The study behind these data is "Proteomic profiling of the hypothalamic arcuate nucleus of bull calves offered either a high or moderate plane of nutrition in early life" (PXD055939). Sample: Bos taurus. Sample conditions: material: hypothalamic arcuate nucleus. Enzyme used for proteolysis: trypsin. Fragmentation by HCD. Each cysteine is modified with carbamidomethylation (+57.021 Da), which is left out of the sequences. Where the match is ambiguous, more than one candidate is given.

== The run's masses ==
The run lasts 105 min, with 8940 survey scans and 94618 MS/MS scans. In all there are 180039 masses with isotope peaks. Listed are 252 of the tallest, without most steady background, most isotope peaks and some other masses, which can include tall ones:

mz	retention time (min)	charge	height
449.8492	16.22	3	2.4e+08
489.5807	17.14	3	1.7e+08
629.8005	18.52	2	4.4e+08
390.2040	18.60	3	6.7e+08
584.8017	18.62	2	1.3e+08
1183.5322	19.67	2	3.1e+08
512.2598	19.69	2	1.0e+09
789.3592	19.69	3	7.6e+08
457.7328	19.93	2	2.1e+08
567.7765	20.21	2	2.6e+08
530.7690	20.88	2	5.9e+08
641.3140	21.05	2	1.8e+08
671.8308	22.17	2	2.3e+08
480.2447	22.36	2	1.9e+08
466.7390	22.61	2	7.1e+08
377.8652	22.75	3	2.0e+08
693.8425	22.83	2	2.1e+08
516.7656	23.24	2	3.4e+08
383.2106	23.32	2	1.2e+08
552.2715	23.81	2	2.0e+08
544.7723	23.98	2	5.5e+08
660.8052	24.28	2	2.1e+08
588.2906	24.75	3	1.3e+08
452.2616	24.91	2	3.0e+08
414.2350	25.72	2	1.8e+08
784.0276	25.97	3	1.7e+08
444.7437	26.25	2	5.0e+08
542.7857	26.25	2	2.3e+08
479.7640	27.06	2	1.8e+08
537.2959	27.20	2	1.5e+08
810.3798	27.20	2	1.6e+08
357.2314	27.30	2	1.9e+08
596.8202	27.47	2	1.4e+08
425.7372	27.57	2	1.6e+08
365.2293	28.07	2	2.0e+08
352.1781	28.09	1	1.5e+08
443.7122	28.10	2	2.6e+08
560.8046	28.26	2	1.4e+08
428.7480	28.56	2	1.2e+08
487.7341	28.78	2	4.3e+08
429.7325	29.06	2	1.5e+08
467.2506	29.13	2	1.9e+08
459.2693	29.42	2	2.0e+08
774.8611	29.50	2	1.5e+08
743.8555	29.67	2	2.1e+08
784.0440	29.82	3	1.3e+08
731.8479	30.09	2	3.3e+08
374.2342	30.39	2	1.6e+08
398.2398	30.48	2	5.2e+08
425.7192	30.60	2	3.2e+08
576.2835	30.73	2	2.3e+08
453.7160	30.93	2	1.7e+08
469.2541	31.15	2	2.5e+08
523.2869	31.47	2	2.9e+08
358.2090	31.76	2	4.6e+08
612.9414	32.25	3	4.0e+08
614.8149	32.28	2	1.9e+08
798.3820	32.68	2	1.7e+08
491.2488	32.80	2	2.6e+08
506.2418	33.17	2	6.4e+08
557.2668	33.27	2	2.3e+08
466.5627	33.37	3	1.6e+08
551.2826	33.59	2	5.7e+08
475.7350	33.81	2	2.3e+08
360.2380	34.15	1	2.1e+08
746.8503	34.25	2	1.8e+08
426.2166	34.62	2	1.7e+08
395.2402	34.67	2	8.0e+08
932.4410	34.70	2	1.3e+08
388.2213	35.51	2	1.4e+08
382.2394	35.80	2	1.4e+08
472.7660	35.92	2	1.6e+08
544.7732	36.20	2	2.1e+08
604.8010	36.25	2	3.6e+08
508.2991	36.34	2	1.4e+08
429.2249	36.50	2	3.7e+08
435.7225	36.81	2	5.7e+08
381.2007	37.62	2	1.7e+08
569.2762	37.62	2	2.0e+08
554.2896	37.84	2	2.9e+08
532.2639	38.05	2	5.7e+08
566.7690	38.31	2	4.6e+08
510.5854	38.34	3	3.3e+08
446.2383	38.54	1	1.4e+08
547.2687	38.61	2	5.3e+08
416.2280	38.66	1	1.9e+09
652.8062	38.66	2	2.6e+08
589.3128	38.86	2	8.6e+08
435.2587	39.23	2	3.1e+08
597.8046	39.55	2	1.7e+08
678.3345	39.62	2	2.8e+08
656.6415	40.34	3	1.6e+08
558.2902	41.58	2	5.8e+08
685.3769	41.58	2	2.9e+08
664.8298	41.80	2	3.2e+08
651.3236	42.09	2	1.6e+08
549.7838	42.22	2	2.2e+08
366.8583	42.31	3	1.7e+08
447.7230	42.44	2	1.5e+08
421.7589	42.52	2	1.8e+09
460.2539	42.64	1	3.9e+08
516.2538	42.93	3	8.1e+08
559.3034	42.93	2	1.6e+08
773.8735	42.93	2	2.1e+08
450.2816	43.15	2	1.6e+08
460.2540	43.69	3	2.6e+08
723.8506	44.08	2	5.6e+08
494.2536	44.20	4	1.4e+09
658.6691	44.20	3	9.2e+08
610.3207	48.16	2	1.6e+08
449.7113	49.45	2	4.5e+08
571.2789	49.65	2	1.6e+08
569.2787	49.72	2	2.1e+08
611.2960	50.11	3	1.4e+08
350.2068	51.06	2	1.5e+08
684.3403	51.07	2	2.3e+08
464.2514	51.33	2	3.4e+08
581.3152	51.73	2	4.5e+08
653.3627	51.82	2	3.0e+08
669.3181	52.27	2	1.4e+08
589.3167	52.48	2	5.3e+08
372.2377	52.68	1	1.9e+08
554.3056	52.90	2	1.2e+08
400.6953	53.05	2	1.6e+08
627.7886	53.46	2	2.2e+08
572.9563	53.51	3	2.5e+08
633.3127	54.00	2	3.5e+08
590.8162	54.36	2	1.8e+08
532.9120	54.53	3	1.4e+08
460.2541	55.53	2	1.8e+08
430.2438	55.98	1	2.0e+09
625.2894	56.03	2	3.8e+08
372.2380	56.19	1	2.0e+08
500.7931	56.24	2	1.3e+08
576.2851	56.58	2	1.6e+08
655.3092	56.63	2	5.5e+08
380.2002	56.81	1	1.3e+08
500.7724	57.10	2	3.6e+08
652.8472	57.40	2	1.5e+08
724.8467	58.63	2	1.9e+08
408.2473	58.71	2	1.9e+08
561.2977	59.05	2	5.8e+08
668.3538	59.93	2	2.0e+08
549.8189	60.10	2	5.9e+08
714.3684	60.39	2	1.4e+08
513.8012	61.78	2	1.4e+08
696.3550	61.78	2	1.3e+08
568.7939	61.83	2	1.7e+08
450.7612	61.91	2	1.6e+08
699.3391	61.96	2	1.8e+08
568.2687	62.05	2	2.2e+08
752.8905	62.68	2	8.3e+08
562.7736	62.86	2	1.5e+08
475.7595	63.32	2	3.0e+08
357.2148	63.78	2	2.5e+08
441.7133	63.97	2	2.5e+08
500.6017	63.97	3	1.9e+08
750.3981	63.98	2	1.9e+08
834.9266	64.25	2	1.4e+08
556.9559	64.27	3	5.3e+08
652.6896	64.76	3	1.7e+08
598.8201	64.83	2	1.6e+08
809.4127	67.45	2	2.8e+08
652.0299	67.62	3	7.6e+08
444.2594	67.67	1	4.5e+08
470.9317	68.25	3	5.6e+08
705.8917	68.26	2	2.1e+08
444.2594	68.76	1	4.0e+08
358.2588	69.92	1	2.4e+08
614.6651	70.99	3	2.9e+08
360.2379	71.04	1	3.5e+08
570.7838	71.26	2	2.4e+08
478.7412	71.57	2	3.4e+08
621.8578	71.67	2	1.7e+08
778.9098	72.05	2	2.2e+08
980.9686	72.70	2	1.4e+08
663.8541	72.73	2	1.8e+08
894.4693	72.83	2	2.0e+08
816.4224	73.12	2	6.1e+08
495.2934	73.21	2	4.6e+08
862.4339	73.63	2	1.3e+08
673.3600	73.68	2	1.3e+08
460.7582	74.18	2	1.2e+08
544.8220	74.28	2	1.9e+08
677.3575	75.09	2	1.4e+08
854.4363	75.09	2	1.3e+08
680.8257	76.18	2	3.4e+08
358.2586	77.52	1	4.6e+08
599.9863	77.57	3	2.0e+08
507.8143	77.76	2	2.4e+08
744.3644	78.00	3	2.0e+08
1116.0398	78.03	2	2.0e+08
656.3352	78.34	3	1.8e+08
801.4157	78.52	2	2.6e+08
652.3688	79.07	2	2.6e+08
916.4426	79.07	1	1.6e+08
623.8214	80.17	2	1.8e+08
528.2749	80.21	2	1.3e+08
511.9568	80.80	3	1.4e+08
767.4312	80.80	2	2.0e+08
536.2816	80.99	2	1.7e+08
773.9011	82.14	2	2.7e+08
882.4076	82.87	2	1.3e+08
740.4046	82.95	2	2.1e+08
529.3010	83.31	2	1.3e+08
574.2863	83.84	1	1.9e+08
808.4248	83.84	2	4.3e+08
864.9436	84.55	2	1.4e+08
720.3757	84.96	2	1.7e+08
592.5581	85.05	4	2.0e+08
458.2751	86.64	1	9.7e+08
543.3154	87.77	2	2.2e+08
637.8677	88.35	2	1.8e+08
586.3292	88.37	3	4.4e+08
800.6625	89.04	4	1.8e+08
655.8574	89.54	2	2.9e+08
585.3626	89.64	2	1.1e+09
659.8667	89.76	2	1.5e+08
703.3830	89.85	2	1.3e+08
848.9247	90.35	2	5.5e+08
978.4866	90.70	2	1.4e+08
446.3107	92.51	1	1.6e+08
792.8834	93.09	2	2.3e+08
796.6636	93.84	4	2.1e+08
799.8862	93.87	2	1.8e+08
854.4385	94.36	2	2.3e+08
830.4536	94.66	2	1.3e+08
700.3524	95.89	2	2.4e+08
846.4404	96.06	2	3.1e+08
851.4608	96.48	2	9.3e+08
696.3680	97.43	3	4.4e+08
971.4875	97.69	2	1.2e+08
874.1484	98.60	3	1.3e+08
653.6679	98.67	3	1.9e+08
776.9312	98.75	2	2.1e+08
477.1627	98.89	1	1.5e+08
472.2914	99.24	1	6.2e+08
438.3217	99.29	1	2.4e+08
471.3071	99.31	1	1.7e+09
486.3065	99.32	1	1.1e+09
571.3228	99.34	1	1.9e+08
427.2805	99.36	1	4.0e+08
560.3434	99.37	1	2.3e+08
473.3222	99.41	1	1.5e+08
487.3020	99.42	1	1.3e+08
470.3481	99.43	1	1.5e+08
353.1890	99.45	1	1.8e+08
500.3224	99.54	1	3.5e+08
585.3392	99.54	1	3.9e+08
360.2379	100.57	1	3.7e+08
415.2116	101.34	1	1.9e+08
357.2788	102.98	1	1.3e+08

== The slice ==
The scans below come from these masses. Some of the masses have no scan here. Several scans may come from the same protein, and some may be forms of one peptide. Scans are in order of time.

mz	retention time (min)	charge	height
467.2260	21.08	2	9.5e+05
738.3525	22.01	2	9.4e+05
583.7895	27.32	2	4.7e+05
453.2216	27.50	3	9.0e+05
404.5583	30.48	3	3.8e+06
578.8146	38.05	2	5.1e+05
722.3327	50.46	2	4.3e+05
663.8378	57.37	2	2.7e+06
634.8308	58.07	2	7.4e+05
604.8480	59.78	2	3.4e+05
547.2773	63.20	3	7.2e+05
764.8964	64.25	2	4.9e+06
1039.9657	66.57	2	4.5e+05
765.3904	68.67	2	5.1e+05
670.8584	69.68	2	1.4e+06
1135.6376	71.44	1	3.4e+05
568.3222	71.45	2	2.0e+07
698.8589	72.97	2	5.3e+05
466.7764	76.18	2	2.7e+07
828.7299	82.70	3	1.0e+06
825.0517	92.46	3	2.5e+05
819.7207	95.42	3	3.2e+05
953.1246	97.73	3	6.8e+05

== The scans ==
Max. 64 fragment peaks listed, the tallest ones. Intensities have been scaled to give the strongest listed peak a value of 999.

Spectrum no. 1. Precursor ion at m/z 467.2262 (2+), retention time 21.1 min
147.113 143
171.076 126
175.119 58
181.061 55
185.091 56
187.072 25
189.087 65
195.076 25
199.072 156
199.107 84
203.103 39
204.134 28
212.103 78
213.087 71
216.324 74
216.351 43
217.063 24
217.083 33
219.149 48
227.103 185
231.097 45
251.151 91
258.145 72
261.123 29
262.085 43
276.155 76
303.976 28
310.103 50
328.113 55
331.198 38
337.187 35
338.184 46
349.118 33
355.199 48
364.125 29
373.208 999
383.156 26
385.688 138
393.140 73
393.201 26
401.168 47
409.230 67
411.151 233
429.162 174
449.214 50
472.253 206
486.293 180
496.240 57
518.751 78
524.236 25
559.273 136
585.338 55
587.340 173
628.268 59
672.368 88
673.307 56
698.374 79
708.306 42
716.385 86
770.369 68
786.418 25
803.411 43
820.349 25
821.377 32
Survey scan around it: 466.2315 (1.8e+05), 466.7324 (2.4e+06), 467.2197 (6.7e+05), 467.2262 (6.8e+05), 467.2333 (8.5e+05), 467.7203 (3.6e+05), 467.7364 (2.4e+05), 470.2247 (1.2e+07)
Fragment annotation:
- 175.119: y1
- 262.085: b2
- 349.118: b3
- 472.253: y4
- 585.338: y5
- 672.368: y6
- 786.418: y7
Proposed peptide: M[+15.9949]NSLPAER
ID confidence: probable

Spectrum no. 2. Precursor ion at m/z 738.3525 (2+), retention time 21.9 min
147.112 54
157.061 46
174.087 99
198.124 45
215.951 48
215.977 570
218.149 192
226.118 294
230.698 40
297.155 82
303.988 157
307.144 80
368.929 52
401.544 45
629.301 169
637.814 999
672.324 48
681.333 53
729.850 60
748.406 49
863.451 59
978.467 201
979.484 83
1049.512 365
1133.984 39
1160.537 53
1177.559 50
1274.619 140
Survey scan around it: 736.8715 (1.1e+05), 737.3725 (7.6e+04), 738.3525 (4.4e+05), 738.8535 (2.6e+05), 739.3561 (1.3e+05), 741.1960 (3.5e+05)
Fragment annotation:
- 147.112: y1
- 174.087: a2
- 198.124: int(PQ-28)
- 218.149: y2
- 226.118: int(PQ)
- 297.155: int(PQA)
- 629.301: y12-17^2
- 637.814: y12^2
- 672.324: y13-18^2
- 681.333: y13^2
- 729.850: prec-17^2
- 748.406: y7
- 863.451: y8
- 978.467: y9
- 1049.512: y10
- 1160.537: y11-17
- 1177.559: y11
- 1274.619: y12
Proposed peptide: NSPQADDNTTTIAK
ID confidence: confident

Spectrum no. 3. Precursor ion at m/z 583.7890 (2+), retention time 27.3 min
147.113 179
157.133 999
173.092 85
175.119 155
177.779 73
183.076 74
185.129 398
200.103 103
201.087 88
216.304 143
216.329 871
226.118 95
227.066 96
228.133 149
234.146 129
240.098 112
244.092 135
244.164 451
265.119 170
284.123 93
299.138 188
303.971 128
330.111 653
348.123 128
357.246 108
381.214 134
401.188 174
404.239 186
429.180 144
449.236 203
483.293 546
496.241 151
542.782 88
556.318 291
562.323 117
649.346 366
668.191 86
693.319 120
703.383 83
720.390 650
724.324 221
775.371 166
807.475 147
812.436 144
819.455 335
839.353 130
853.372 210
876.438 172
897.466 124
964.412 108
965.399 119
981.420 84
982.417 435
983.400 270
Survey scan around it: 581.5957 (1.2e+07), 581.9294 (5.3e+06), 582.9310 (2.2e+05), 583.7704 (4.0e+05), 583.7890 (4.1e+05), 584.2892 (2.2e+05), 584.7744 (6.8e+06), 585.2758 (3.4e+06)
Fragment annotation:
- 147.113: y1
- 173.092: a2
- 183.076: b2-18
- 201.087: b2
- 284.123: b3-64
- 330.111: b3-18
- 348.123: b3
- 429.180: b4-18
- 449.236: y4
- 562.323: y5
- 720.390: y7
- 819.455: y8
Proposed peptide: EAM[+15.9949]VASLSNTK
ID confidence: confident

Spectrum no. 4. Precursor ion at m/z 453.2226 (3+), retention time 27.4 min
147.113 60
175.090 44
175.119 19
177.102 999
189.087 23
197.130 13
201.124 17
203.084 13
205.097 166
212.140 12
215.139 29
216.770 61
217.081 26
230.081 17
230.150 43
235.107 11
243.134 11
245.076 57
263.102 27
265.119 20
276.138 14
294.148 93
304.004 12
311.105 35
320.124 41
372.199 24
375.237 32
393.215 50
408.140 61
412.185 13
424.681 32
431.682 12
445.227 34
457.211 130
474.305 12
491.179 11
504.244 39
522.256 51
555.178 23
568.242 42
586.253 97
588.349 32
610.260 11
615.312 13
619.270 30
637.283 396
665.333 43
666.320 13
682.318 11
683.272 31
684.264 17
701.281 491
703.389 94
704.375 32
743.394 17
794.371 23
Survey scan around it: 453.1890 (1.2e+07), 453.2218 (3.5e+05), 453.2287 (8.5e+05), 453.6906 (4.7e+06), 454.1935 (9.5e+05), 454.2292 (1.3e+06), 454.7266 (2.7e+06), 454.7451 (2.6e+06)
Fragment annotation:
- 147.113: y1
- 412.185: b4-18
- 615.312: y11^2
Proposed peptide: QETAINIGHSCK
ID confidence: possible
Probably co-isolated: GFDEYM[+15.9949]K (2+, m/z 453.19): b2 205.097, y2 294.148, b3 320.124, y3 457.211, y4 586.253, y5 701.281

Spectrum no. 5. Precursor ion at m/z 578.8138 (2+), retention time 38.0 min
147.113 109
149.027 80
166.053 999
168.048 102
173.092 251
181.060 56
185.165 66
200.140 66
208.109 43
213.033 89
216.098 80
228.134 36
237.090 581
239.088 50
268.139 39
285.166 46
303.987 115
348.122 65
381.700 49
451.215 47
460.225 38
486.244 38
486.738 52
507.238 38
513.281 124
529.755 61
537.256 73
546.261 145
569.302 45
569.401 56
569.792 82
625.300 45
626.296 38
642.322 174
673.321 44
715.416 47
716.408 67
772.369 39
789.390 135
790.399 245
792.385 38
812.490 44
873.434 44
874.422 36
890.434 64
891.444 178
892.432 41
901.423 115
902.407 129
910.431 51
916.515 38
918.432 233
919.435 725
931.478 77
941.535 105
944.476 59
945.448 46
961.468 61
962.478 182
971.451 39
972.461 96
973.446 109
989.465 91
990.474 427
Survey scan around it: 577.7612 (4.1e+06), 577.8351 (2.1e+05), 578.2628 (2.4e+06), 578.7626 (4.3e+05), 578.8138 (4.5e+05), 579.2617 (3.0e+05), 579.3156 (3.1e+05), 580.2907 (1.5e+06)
Fragment annotation:
- 147.113: y1
- 216.098: b2
- 569.401: y5
- 812.490: y7
- 941.535: y8
Proposed peptide: SQEDQPVIIK
ID confidence: probable

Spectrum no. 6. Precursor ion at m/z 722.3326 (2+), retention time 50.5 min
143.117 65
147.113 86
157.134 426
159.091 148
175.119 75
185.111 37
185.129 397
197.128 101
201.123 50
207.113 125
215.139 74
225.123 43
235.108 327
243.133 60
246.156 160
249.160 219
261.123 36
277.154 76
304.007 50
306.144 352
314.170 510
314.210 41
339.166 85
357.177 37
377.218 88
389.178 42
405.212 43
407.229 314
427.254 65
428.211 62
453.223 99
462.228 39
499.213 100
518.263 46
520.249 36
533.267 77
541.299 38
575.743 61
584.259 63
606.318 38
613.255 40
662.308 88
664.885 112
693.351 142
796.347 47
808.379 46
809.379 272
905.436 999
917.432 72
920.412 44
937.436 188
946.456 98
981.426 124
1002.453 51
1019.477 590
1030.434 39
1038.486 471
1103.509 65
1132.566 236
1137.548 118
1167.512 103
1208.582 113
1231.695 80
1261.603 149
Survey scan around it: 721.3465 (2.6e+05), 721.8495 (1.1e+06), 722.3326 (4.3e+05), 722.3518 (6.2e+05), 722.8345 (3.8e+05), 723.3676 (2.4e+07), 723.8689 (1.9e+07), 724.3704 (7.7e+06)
Fragment annotation:
- 147.113: y1
- 159.091: imm. W
- 249.160: a2
- 277.154: b2
- 520.249: b4
- 575.743: y10-17^2
- 584.259: y10^2
- 796.347: y7
- 917.432: y9-64
- 981.426: y9
- 1103.509: y10-64
- 1167.512: y10
Proposed peptide: YIWGQNVM[+15.9949]SSDK
ID confidence: probable
Probably co-isolated: YAAVTQFEATDAR (2+, m/z 721.85): y1 175.119, b2 235.108, y2 246.156, b3 306.144, b4 405.212, y4 462.228, y5 533.267, y6 662.308, y7 809.379, y8 937.436, y9 1038.486, y10 1137.548, y11 1208.582

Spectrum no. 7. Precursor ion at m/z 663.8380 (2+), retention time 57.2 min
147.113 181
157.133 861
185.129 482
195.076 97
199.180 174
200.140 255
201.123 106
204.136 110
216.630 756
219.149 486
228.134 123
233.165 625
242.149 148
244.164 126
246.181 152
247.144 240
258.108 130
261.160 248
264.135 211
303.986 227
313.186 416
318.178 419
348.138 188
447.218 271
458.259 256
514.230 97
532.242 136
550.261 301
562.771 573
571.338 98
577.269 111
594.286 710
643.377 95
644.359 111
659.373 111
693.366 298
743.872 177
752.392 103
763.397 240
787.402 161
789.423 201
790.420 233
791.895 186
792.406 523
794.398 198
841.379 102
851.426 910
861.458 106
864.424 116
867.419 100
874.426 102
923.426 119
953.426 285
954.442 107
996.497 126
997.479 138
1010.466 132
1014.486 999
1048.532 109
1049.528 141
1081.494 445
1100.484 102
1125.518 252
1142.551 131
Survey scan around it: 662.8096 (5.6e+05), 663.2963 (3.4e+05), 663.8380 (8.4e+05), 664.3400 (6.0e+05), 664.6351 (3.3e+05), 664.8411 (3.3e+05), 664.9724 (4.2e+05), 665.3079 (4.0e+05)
Fragment annotation:
- 147.113: y1
- 157.133: a2
- 185.129: b2
- 201.123: int(TV)
- 204.136: y2
- 242.149: int(LQ)
- 313.186: b3
- 318.178: y3
- 447.218: y4
- 562.771: y10-18^2
- 577.269: y5-17
- 594.286: y5
- 693.366: y6
- 794.398: y7
- 851.426: y8
- 996.497: y9-18
- 997.479: y9-17
- 1014.486: y9
- 1125.518: y10-17
- 1142.551: y10
Proposed peptide: ALQYGTVFENGK
ID confidence: confident
Probably co-isolated: FVASCGFTPDVK (2+, m/z 664.32): y2 246.181, b2 247.144, y4 458.259, y7 763.397, y8 923.426, y9 1010.466, y10 1081.494

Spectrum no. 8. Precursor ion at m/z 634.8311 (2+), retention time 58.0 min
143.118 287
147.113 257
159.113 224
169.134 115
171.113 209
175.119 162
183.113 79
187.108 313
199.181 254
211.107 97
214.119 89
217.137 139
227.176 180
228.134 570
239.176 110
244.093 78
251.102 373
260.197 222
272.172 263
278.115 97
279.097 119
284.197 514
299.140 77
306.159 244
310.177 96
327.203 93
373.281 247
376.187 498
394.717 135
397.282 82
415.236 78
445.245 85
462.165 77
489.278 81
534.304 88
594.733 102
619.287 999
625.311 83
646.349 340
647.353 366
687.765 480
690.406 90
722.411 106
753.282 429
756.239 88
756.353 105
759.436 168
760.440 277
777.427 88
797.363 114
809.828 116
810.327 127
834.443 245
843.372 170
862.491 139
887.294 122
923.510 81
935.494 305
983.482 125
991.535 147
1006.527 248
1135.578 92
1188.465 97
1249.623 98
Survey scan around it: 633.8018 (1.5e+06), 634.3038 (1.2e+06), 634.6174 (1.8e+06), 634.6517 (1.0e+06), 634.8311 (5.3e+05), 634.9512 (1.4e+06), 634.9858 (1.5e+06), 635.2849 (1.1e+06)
Fragment annotation:
- 147.113: y1
- 159.113: a2
- 187.108: b2
- 310.177: y2
- 722.411: y6
- 983.482: y8
Proposed peptide: SVVNM[+15.9949]ADLIYK
ID confidence: probable
Probably co-isolated: GIIIMGEDDDSHPSEMR (3+, m/z 634.62): b2 171.113, y1 175.119, b3 284.197, y2 306.159, b4 397.282, y5 619.287, y7 843.372, y10 1188.465

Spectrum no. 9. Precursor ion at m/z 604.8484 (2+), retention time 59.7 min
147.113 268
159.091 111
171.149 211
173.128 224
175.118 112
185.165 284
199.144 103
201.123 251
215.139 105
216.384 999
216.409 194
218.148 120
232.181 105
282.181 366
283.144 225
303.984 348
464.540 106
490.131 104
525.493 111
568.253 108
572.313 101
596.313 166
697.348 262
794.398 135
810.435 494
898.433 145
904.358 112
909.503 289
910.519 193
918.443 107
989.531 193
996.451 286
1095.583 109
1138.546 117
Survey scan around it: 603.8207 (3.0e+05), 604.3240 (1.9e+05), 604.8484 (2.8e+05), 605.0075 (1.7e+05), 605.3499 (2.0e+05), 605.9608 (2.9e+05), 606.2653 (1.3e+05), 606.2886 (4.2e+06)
Fragment annotation:
- 147.113: y1
- 173.128: a2
- 201.123: b2
- 218.148: y2
- 282.181: b3-18
- 596.313: y5
- 697.348: y6
- 810.435: y7
- 909.503: y8
- 1095.583: y10
Proposed peptide: LSVVLTNTYAK
ID confidence: confident

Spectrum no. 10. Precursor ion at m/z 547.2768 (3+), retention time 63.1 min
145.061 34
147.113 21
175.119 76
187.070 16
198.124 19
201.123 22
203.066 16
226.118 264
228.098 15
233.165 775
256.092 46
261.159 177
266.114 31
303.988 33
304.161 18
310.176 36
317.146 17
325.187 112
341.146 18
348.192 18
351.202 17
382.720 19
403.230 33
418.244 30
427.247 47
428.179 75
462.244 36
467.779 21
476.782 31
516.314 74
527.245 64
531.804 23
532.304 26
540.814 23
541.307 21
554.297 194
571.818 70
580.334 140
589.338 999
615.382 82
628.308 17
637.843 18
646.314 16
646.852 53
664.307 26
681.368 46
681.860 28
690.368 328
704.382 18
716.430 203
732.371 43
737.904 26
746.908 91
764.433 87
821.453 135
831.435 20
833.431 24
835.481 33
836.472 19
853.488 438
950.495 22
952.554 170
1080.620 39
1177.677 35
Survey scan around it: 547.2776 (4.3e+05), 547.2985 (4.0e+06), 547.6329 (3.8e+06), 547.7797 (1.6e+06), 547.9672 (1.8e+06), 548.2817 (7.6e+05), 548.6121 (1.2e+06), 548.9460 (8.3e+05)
Fragment annotation:
- 147.113: y1
- 310.176: y2
- 628.308: b6-18
- 646.314: b6
- 732.371: y6
- 831.435: y7
Proposed peptide: M[+15.9949]TVVQAYVGDIHYK
ID confidence: probable
Probably co-isolated: FLSDPQVHTVLVER (3+, m/z 547.30): y1 175.119, b2 261.159, y2 304.161, b3 348.192, y3 403.230, y4 516.314, y5 615.382, y6 716.430, y7 853.488, y8 952.554, y9 1080.620

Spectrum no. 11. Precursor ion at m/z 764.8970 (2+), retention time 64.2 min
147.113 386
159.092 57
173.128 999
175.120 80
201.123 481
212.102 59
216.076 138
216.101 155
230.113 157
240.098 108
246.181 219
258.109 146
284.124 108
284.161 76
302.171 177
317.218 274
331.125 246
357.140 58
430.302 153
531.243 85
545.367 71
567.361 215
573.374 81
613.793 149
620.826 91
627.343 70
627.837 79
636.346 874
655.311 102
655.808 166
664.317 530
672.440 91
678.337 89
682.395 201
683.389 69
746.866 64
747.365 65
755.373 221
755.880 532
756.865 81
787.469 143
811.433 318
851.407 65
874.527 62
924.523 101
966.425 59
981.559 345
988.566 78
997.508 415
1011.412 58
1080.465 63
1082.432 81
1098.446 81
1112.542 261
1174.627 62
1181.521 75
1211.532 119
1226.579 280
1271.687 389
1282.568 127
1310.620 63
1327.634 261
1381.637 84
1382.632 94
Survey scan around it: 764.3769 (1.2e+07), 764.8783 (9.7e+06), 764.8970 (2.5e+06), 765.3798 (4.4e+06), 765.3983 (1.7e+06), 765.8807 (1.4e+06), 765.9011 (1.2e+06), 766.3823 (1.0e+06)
Fragment annotation:
- 147.113: y1
- 230.113: a2
- 240.098: b2-18
- 258.109: b2
- 284.124: int(EPG)
- 331.125: int(ENS)
- 545.367: y5
- 627.343: y12-18^2
- 627.837: y12-17^2
- 636.346: y12^2
- 874.527: y8
- 966.425: b9-18
- 988.566: y9
- 1174.627: y11
- 1271.687: y12
Proposed peptide: QEPGENSEILATLK
ID confidence: probable

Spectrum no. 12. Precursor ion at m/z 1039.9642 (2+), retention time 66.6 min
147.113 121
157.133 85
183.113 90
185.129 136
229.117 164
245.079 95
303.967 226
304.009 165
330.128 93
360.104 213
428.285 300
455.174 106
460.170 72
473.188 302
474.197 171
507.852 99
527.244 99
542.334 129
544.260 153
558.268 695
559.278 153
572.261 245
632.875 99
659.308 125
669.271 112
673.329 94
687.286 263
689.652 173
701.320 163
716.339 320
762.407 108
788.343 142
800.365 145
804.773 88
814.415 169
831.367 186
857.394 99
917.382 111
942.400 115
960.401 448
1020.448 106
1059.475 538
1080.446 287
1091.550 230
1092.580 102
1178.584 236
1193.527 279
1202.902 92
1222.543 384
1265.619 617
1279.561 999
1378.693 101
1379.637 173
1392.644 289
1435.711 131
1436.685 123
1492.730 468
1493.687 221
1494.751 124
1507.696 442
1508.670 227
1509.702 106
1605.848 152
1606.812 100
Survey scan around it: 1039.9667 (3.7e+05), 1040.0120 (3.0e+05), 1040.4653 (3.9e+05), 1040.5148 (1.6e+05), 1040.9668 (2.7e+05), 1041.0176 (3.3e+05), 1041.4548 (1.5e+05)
Fragment annotation:
- 147.113: y1
- 229.117: b2
- 245.079: int(DE)
- 330.128: int(DVD)
- 360.104: int(DED)
- 455.174: b4-18
- 473.188: b4
- 544.260: a5
- 558.268: y5
- 572.261: b5
- 659.308: y6
- 669.271: b6-18
- 687.286: b6
- 716.339: y7
- 800.365: b7
- 831.367: y8
- 857.394: b8
- 917.382: y17-17^2
- 942.400: y9-18
- 960.401: y9
- 1020.448: b9
- 1059.475: y10
- 1222.543: y11
- 1279.561: y12
- 1392.644: y13
- 1507.696: y14
Proposed peptide: LDEDVDLGYVEDGTPCGPK
ID confidence: confident

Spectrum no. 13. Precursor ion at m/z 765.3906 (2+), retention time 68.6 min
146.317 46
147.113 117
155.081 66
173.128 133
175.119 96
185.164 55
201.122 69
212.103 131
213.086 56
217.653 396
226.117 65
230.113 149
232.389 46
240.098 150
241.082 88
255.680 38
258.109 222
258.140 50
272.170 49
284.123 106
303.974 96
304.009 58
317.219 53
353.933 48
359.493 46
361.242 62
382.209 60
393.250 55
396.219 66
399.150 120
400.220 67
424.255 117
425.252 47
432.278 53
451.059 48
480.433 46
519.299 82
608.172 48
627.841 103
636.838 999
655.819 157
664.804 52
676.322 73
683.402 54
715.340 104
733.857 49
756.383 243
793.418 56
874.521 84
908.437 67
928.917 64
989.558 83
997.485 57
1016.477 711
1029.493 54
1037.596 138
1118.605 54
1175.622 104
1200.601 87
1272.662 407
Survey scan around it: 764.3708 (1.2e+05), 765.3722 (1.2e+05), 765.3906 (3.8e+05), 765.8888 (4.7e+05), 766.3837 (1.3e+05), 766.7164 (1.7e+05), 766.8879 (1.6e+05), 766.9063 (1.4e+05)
Against scan 11, this peptide measures about 0.99 Da heavier. Recurring here: that scan's b2, y1 and y8. Moved by the same mass, divided by the ion's charge: that scan's y9 to 989.558, y11 to 1175.622, y12 to 1272.662, y12^2 to 636.838.
Fragment annotation:
- 147.113: y1
- 155.081: int(PG)
- 230.113: a2
- 240.098: b2-18
- 241.082: b2-17
- 258.109: b2
- 284.123: int(EPG)
- 361.242: y3
- 399.150: int(PGEN[+0.9840])
- 432.278: y4
- 627.841: y12-18^2
- 636.838: y12^2
- 756.383: prec-18^2
- 874.521: y8
- 989.558: y9
- 1118.605: y10
- 1175.622: y11
- 1272.662: y12
Proposed peptide: QEPGEN[+0.9840]SEILATLK
ID confidence: confident

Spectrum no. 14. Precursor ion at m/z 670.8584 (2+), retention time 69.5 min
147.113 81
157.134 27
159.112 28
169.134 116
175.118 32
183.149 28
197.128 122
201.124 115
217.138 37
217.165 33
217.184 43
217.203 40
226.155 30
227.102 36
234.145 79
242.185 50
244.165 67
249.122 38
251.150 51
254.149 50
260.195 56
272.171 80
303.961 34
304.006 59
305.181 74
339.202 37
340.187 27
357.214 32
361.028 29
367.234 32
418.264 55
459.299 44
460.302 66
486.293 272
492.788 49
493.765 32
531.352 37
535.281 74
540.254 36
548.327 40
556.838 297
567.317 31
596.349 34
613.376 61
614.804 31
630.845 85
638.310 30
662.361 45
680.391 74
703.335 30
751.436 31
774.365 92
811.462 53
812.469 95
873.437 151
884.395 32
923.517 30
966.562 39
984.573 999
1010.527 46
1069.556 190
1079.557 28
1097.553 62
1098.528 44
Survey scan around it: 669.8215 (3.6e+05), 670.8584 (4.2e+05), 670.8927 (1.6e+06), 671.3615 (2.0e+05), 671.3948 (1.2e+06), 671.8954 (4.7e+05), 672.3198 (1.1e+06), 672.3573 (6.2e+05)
Fragment annotation:
- 147.113: y1
- 244.165: a3
- 254.149: b3-18
- 535.281: y9^2
- 703.335: y5
- 774.365: y6
- 873.437: y7
- 1069.556: y9
Proposed peptide: ASIPVVAYYETK
ID confidence: probable

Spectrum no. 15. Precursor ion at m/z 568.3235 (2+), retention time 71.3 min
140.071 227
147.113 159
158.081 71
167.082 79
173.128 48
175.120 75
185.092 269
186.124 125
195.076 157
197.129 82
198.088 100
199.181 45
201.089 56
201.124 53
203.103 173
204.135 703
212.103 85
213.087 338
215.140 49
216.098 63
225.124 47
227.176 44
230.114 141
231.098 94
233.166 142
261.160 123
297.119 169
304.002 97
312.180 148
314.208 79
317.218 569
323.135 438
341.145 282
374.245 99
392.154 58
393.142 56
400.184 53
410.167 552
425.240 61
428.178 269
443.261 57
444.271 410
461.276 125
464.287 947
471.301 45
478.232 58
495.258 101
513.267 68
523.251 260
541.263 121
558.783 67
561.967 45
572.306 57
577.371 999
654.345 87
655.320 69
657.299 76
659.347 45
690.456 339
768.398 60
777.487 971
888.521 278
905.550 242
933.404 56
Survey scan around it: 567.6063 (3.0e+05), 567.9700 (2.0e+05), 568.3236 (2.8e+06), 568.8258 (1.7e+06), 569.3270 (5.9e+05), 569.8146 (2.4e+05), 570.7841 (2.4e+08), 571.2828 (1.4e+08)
Fragment annotation:
- 147.113: y1
- 173.128: int(SI-28)
- 186.124: y2-18
- 198.088: int(QS-18)
- 199.181: int(II-28)
- 201.124: int(SI)
- 203.103: a2
- 204.135: y2
- 212.103: int(TQ-18)
- 213.087: b2-18
- 216.098: int(QS)
- 227.176: int(II)
- 230.114: int(TQ)
- 231.098: b2
- 233.166: int(IF-28)
- 261.160: int(IF)
- 314.208: int(SII)
- 317.218: y3
- 341.145: b3-18
- 374.245: int(IIF)
- 428.178: b4-18
- 444.271: y8-18^2
- 461.276: int(SIIF)
- 464.287: y4
- 541.263: b5-18
- 577.371: y5
- 654.345: b6-18
- 690.456: y6
- 777.487: y7
- 888.521: y8-17
- 905.550: y8
Proposed peptide: ETQSIIFLGK
ID confidence: confident

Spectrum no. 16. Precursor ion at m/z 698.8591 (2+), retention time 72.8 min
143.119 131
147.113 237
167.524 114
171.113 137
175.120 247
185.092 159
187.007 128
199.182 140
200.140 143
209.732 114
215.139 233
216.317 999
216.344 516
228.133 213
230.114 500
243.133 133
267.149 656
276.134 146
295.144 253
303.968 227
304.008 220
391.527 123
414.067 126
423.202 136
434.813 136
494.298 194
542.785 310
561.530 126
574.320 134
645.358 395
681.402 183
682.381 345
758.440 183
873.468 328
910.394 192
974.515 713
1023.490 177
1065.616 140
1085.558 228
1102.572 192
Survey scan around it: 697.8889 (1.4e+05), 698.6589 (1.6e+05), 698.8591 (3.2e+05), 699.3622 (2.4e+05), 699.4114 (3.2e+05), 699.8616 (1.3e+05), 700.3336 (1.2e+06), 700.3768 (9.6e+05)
Fragment annotation:
- 147.113: y1
- 267.149: a2
- 295.144: b2
- 423.202: b3
- 542.785: y10-18^2
- 574.320: y5
- 645.358: y6
- 758.440: y7
- 873.468: y8
- 974.515: y9
- 1102.572: y10
Proposed peptide: FFQTDIAENALK
ID confidence: confident

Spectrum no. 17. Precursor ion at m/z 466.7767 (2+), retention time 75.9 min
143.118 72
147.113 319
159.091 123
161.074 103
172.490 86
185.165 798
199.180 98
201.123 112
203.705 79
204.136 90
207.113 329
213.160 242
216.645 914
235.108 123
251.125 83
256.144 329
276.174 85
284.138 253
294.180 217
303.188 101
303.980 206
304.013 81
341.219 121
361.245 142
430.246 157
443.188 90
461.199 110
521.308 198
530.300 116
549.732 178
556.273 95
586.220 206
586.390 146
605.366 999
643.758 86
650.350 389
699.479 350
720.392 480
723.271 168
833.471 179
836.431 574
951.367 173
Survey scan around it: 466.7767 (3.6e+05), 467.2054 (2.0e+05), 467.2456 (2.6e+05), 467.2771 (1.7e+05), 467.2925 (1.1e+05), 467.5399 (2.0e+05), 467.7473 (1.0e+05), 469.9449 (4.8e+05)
Fragment annotation: nothing assigned
Proposed peptide: no confident match

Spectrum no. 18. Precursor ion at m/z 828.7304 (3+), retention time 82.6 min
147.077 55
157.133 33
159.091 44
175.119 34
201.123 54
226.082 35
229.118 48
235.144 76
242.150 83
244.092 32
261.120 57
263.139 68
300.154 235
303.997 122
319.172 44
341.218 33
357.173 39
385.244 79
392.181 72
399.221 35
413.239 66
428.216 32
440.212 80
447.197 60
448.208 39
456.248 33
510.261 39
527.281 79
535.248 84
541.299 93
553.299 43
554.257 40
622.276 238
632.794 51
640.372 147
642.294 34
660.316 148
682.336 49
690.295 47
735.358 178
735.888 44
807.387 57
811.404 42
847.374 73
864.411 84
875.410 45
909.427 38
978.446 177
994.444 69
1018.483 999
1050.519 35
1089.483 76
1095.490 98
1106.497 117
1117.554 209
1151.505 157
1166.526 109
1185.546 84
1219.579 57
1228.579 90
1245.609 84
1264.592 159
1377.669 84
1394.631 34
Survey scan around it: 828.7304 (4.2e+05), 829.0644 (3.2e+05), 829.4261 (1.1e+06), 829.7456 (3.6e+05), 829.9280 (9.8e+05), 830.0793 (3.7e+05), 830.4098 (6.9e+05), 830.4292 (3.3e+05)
Fragment annotation:
- 175.119: y1
- 201.123: int(LS)
- 226.082: int(NE-18)
- 242.150: int(LQ)
- 244.092: int(NE)
- 319.172: y3
- 448.208: y4
- 535.248: y5
- 622.276: y6
- 632.794: b11^2
- 735.358: y7
- 847.374: y8-17
- 864.411: y8
- 978.446: y9
- 1018.483: b18^2
- 1089.483: y10-17
- 1106.497: y10
- 1151.505: b10
- 1219.579: y11
- 1264.592: b11
- 1377.669: b12
Proposed peptide: YGFTHLSTDELLQNELSSESGR with an M+1 precursor
ID confidence: confident

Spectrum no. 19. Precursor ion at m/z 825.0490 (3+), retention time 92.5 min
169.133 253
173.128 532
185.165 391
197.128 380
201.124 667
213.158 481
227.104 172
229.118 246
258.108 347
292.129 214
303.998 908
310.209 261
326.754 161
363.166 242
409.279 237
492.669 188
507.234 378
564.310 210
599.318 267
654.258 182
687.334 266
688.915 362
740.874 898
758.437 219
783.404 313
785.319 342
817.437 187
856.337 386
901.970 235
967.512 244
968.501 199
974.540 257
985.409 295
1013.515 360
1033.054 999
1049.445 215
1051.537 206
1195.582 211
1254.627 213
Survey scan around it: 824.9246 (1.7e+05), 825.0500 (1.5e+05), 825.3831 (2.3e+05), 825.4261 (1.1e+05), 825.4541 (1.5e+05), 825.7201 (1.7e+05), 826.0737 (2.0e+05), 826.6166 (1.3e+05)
Fragment annotation:
- 185.165: a2
- 213.158: b2
- 363.166: int(AYQ)
- 507.234: y4
- 654.258: y5
- 785.319: y6
- 856.337: y7
- 985.409: y8
- 1013.515: b9
- 1049.445: y9-64
Proposed peptide: LVVTQEDVELAYQEAMM[+15.9949]NM[+15.9949]AR
ID confidence: likely
Other possibilities: LVVTQEDVELAYQEAM[+15.9949]MNM[+15.9949]AR (unlikely)
The doubt is over which residue is modified.

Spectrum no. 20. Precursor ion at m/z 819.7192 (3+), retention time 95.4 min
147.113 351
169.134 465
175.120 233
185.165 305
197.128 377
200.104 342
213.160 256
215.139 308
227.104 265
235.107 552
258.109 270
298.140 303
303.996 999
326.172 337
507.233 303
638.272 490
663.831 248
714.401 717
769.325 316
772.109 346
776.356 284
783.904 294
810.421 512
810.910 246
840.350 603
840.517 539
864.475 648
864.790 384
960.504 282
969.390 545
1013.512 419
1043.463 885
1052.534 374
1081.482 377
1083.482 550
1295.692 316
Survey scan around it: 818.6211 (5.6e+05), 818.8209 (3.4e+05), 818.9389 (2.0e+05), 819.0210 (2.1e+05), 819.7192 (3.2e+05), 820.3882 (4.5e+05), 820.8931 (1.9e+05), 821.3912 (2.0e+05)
Fragment annotation:
- 175.120: y1
- 185.165: a2
- 213.160: b2
- 507.233: y4
- 638.272: y5
- 769.325: y6
- 776.356: y7-64
- 840.350: y7
- 969.390: y8
- 1013.512: b9
Proposed peptide: LVVTQEDVELAYQEAMMNM[+15.9949]AR
ID confidence: probable

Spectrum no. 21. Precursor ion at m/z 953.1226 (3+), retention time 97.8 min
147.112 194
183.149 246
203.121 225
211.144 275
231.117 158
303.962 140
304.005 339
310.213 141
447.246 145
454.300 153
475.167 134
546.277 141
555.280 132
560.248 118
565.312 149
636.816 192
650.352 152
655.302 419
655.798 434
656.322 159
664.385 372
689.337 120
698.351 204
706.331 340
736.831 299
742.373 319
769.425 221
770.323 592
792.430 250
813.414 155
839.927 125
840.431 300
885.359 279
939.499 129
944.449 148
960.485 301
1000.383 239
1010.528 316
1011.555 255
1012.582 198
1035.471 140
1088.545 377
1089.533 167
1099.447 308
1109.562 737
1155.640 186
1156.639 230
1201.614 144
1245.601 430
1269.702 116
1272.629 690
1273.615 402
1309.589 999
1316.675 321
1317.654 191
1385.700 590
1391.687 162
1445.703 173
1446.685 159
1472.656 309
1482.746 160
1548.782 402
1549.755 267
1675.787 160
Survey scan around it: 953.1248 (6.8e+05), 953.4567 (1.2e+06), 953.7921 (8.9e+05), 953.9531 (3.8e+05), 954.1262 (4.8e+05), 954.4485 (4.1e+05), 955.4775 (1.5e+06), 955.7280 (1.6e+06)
Fragment annotation:
- 183.149: int(PI-28)
- 211.144: int(PI)
- 310.213: int(PIV)
- 447.246: b9^2
- 546.277: b11-18^2
- 555.280: b11^2
- 565.312: b6
- 636.816: b12^2
- 655.302: y11^2
- 655.798: y11^2 13C
- 664.385: b7
- 706.331: y6-64
- 736.831: y12^2
- 770.323: y6
- 792.430: b8
- 885.359: y7
- 1000.383: y8
- 1099.447: y9
- 1109.562: b11
- 1245.601: y11-64
- 1272.629: b12
- 1309.589: y11
- 1385.700: b13
- 1472.656: y12
- 1548.782: b14
Proposed peptide: HGGLSLVQTTDYIYPIVDDPYMM[+15.9949]GR
ID confidence: possible
Other possibilities: HGGLSLVQTTDYIYPIVDDPYM[+15.9949]MGR (possible)
The doubt is over which residue is modified.

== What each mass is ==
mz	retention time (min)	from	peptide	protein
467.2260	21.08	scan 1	M[+15.9949]NSLPAER	NMT1
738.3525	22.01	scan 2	NSPQADDNTTTIAK	Ak5
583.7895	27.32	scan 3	EAM[+15.9949]VASLSNTK	Ak5
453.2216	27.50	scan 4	QETAINIGHSCK (uncertain)	ATP8A1, if the peptide is right
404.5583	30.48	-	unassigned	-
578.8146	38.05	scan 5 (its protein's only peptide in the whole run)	SQEDQPVIIK	BOD1L1 (rests on one peptide)
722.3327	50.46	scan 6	YIWGQNVM[+15.9949]SSDK	ADAM22
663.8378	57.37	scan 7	ALQYGTVFENGK	a variant or close relative of ATP8A1
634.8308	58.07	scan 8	SVVNM[+15.9949]ADLIYK	ADAM22
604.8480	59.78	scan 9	LSVVLTNTYAK	ADAM22
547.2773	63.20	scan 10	M[+15.9949]TVVQAYVGDIHYK	ATP2B2
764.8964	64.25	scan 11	QEPGENSEILATLK	GPX3
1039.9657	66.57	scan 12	LDEDVDLGYVEDGTPCGPK	ADAM22
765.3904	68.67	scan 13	QEPGEN[+0.9840]SEILATLK	GPX3
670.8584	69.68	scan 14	ASIPVVAYYETK	Ak5
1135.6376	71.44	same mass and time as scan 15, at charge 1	ETQSIIFLGK	Endopin 2B (Q5J801)
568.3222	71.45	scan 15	ETQSIIFLGK	Endopin 2B (Q5J801)
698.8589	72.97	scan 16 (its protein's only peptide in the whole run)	FFQTDIAENALK	C13H20ORF7 (rests on one peptide)
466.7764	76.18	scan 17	unassigned	-
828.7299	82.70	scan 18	YGFTHLSTDELLQNELSSESGR with an M+1 precursor	Ak5
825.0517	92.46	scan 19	LVVTQEDVELAYQEAMM[+15.9949]NM[+15.9949]AR (site uncertain)	SEPHS1
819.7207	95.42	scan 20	LVVTQEDVELAYQEAMMNM[+15.9949]AR	SEPHS1
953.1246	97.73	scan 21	HGGLSLVQTTDYIYPIVDDPYMM[+15.9949]GR (site uncertain)	SEPHS1

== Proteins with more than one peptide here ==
- Scans 2, 3, 14 and 18: 4 peptides of Adenylate kinase isoenzyme 5 (Ak5, A4IFD0). These scans cover residues 400-421, 446-456, 503-516 and 524-535 of its 562 residues.
- Scans 6, 8, 9 and 12: 4 peptides of ADAM metallopeptidase domain 22 (ADAM22, F1MY31). These scans cover residues 259-280, 558-569 and 644-662 of its 966 residues.
- Scans 19, 20 and 21: 2 peptides of Selenide, water dikinase 1 (SEPHS1, Q0VC82). These scans cover residues 77-101 and 226-246 of its 392 residues.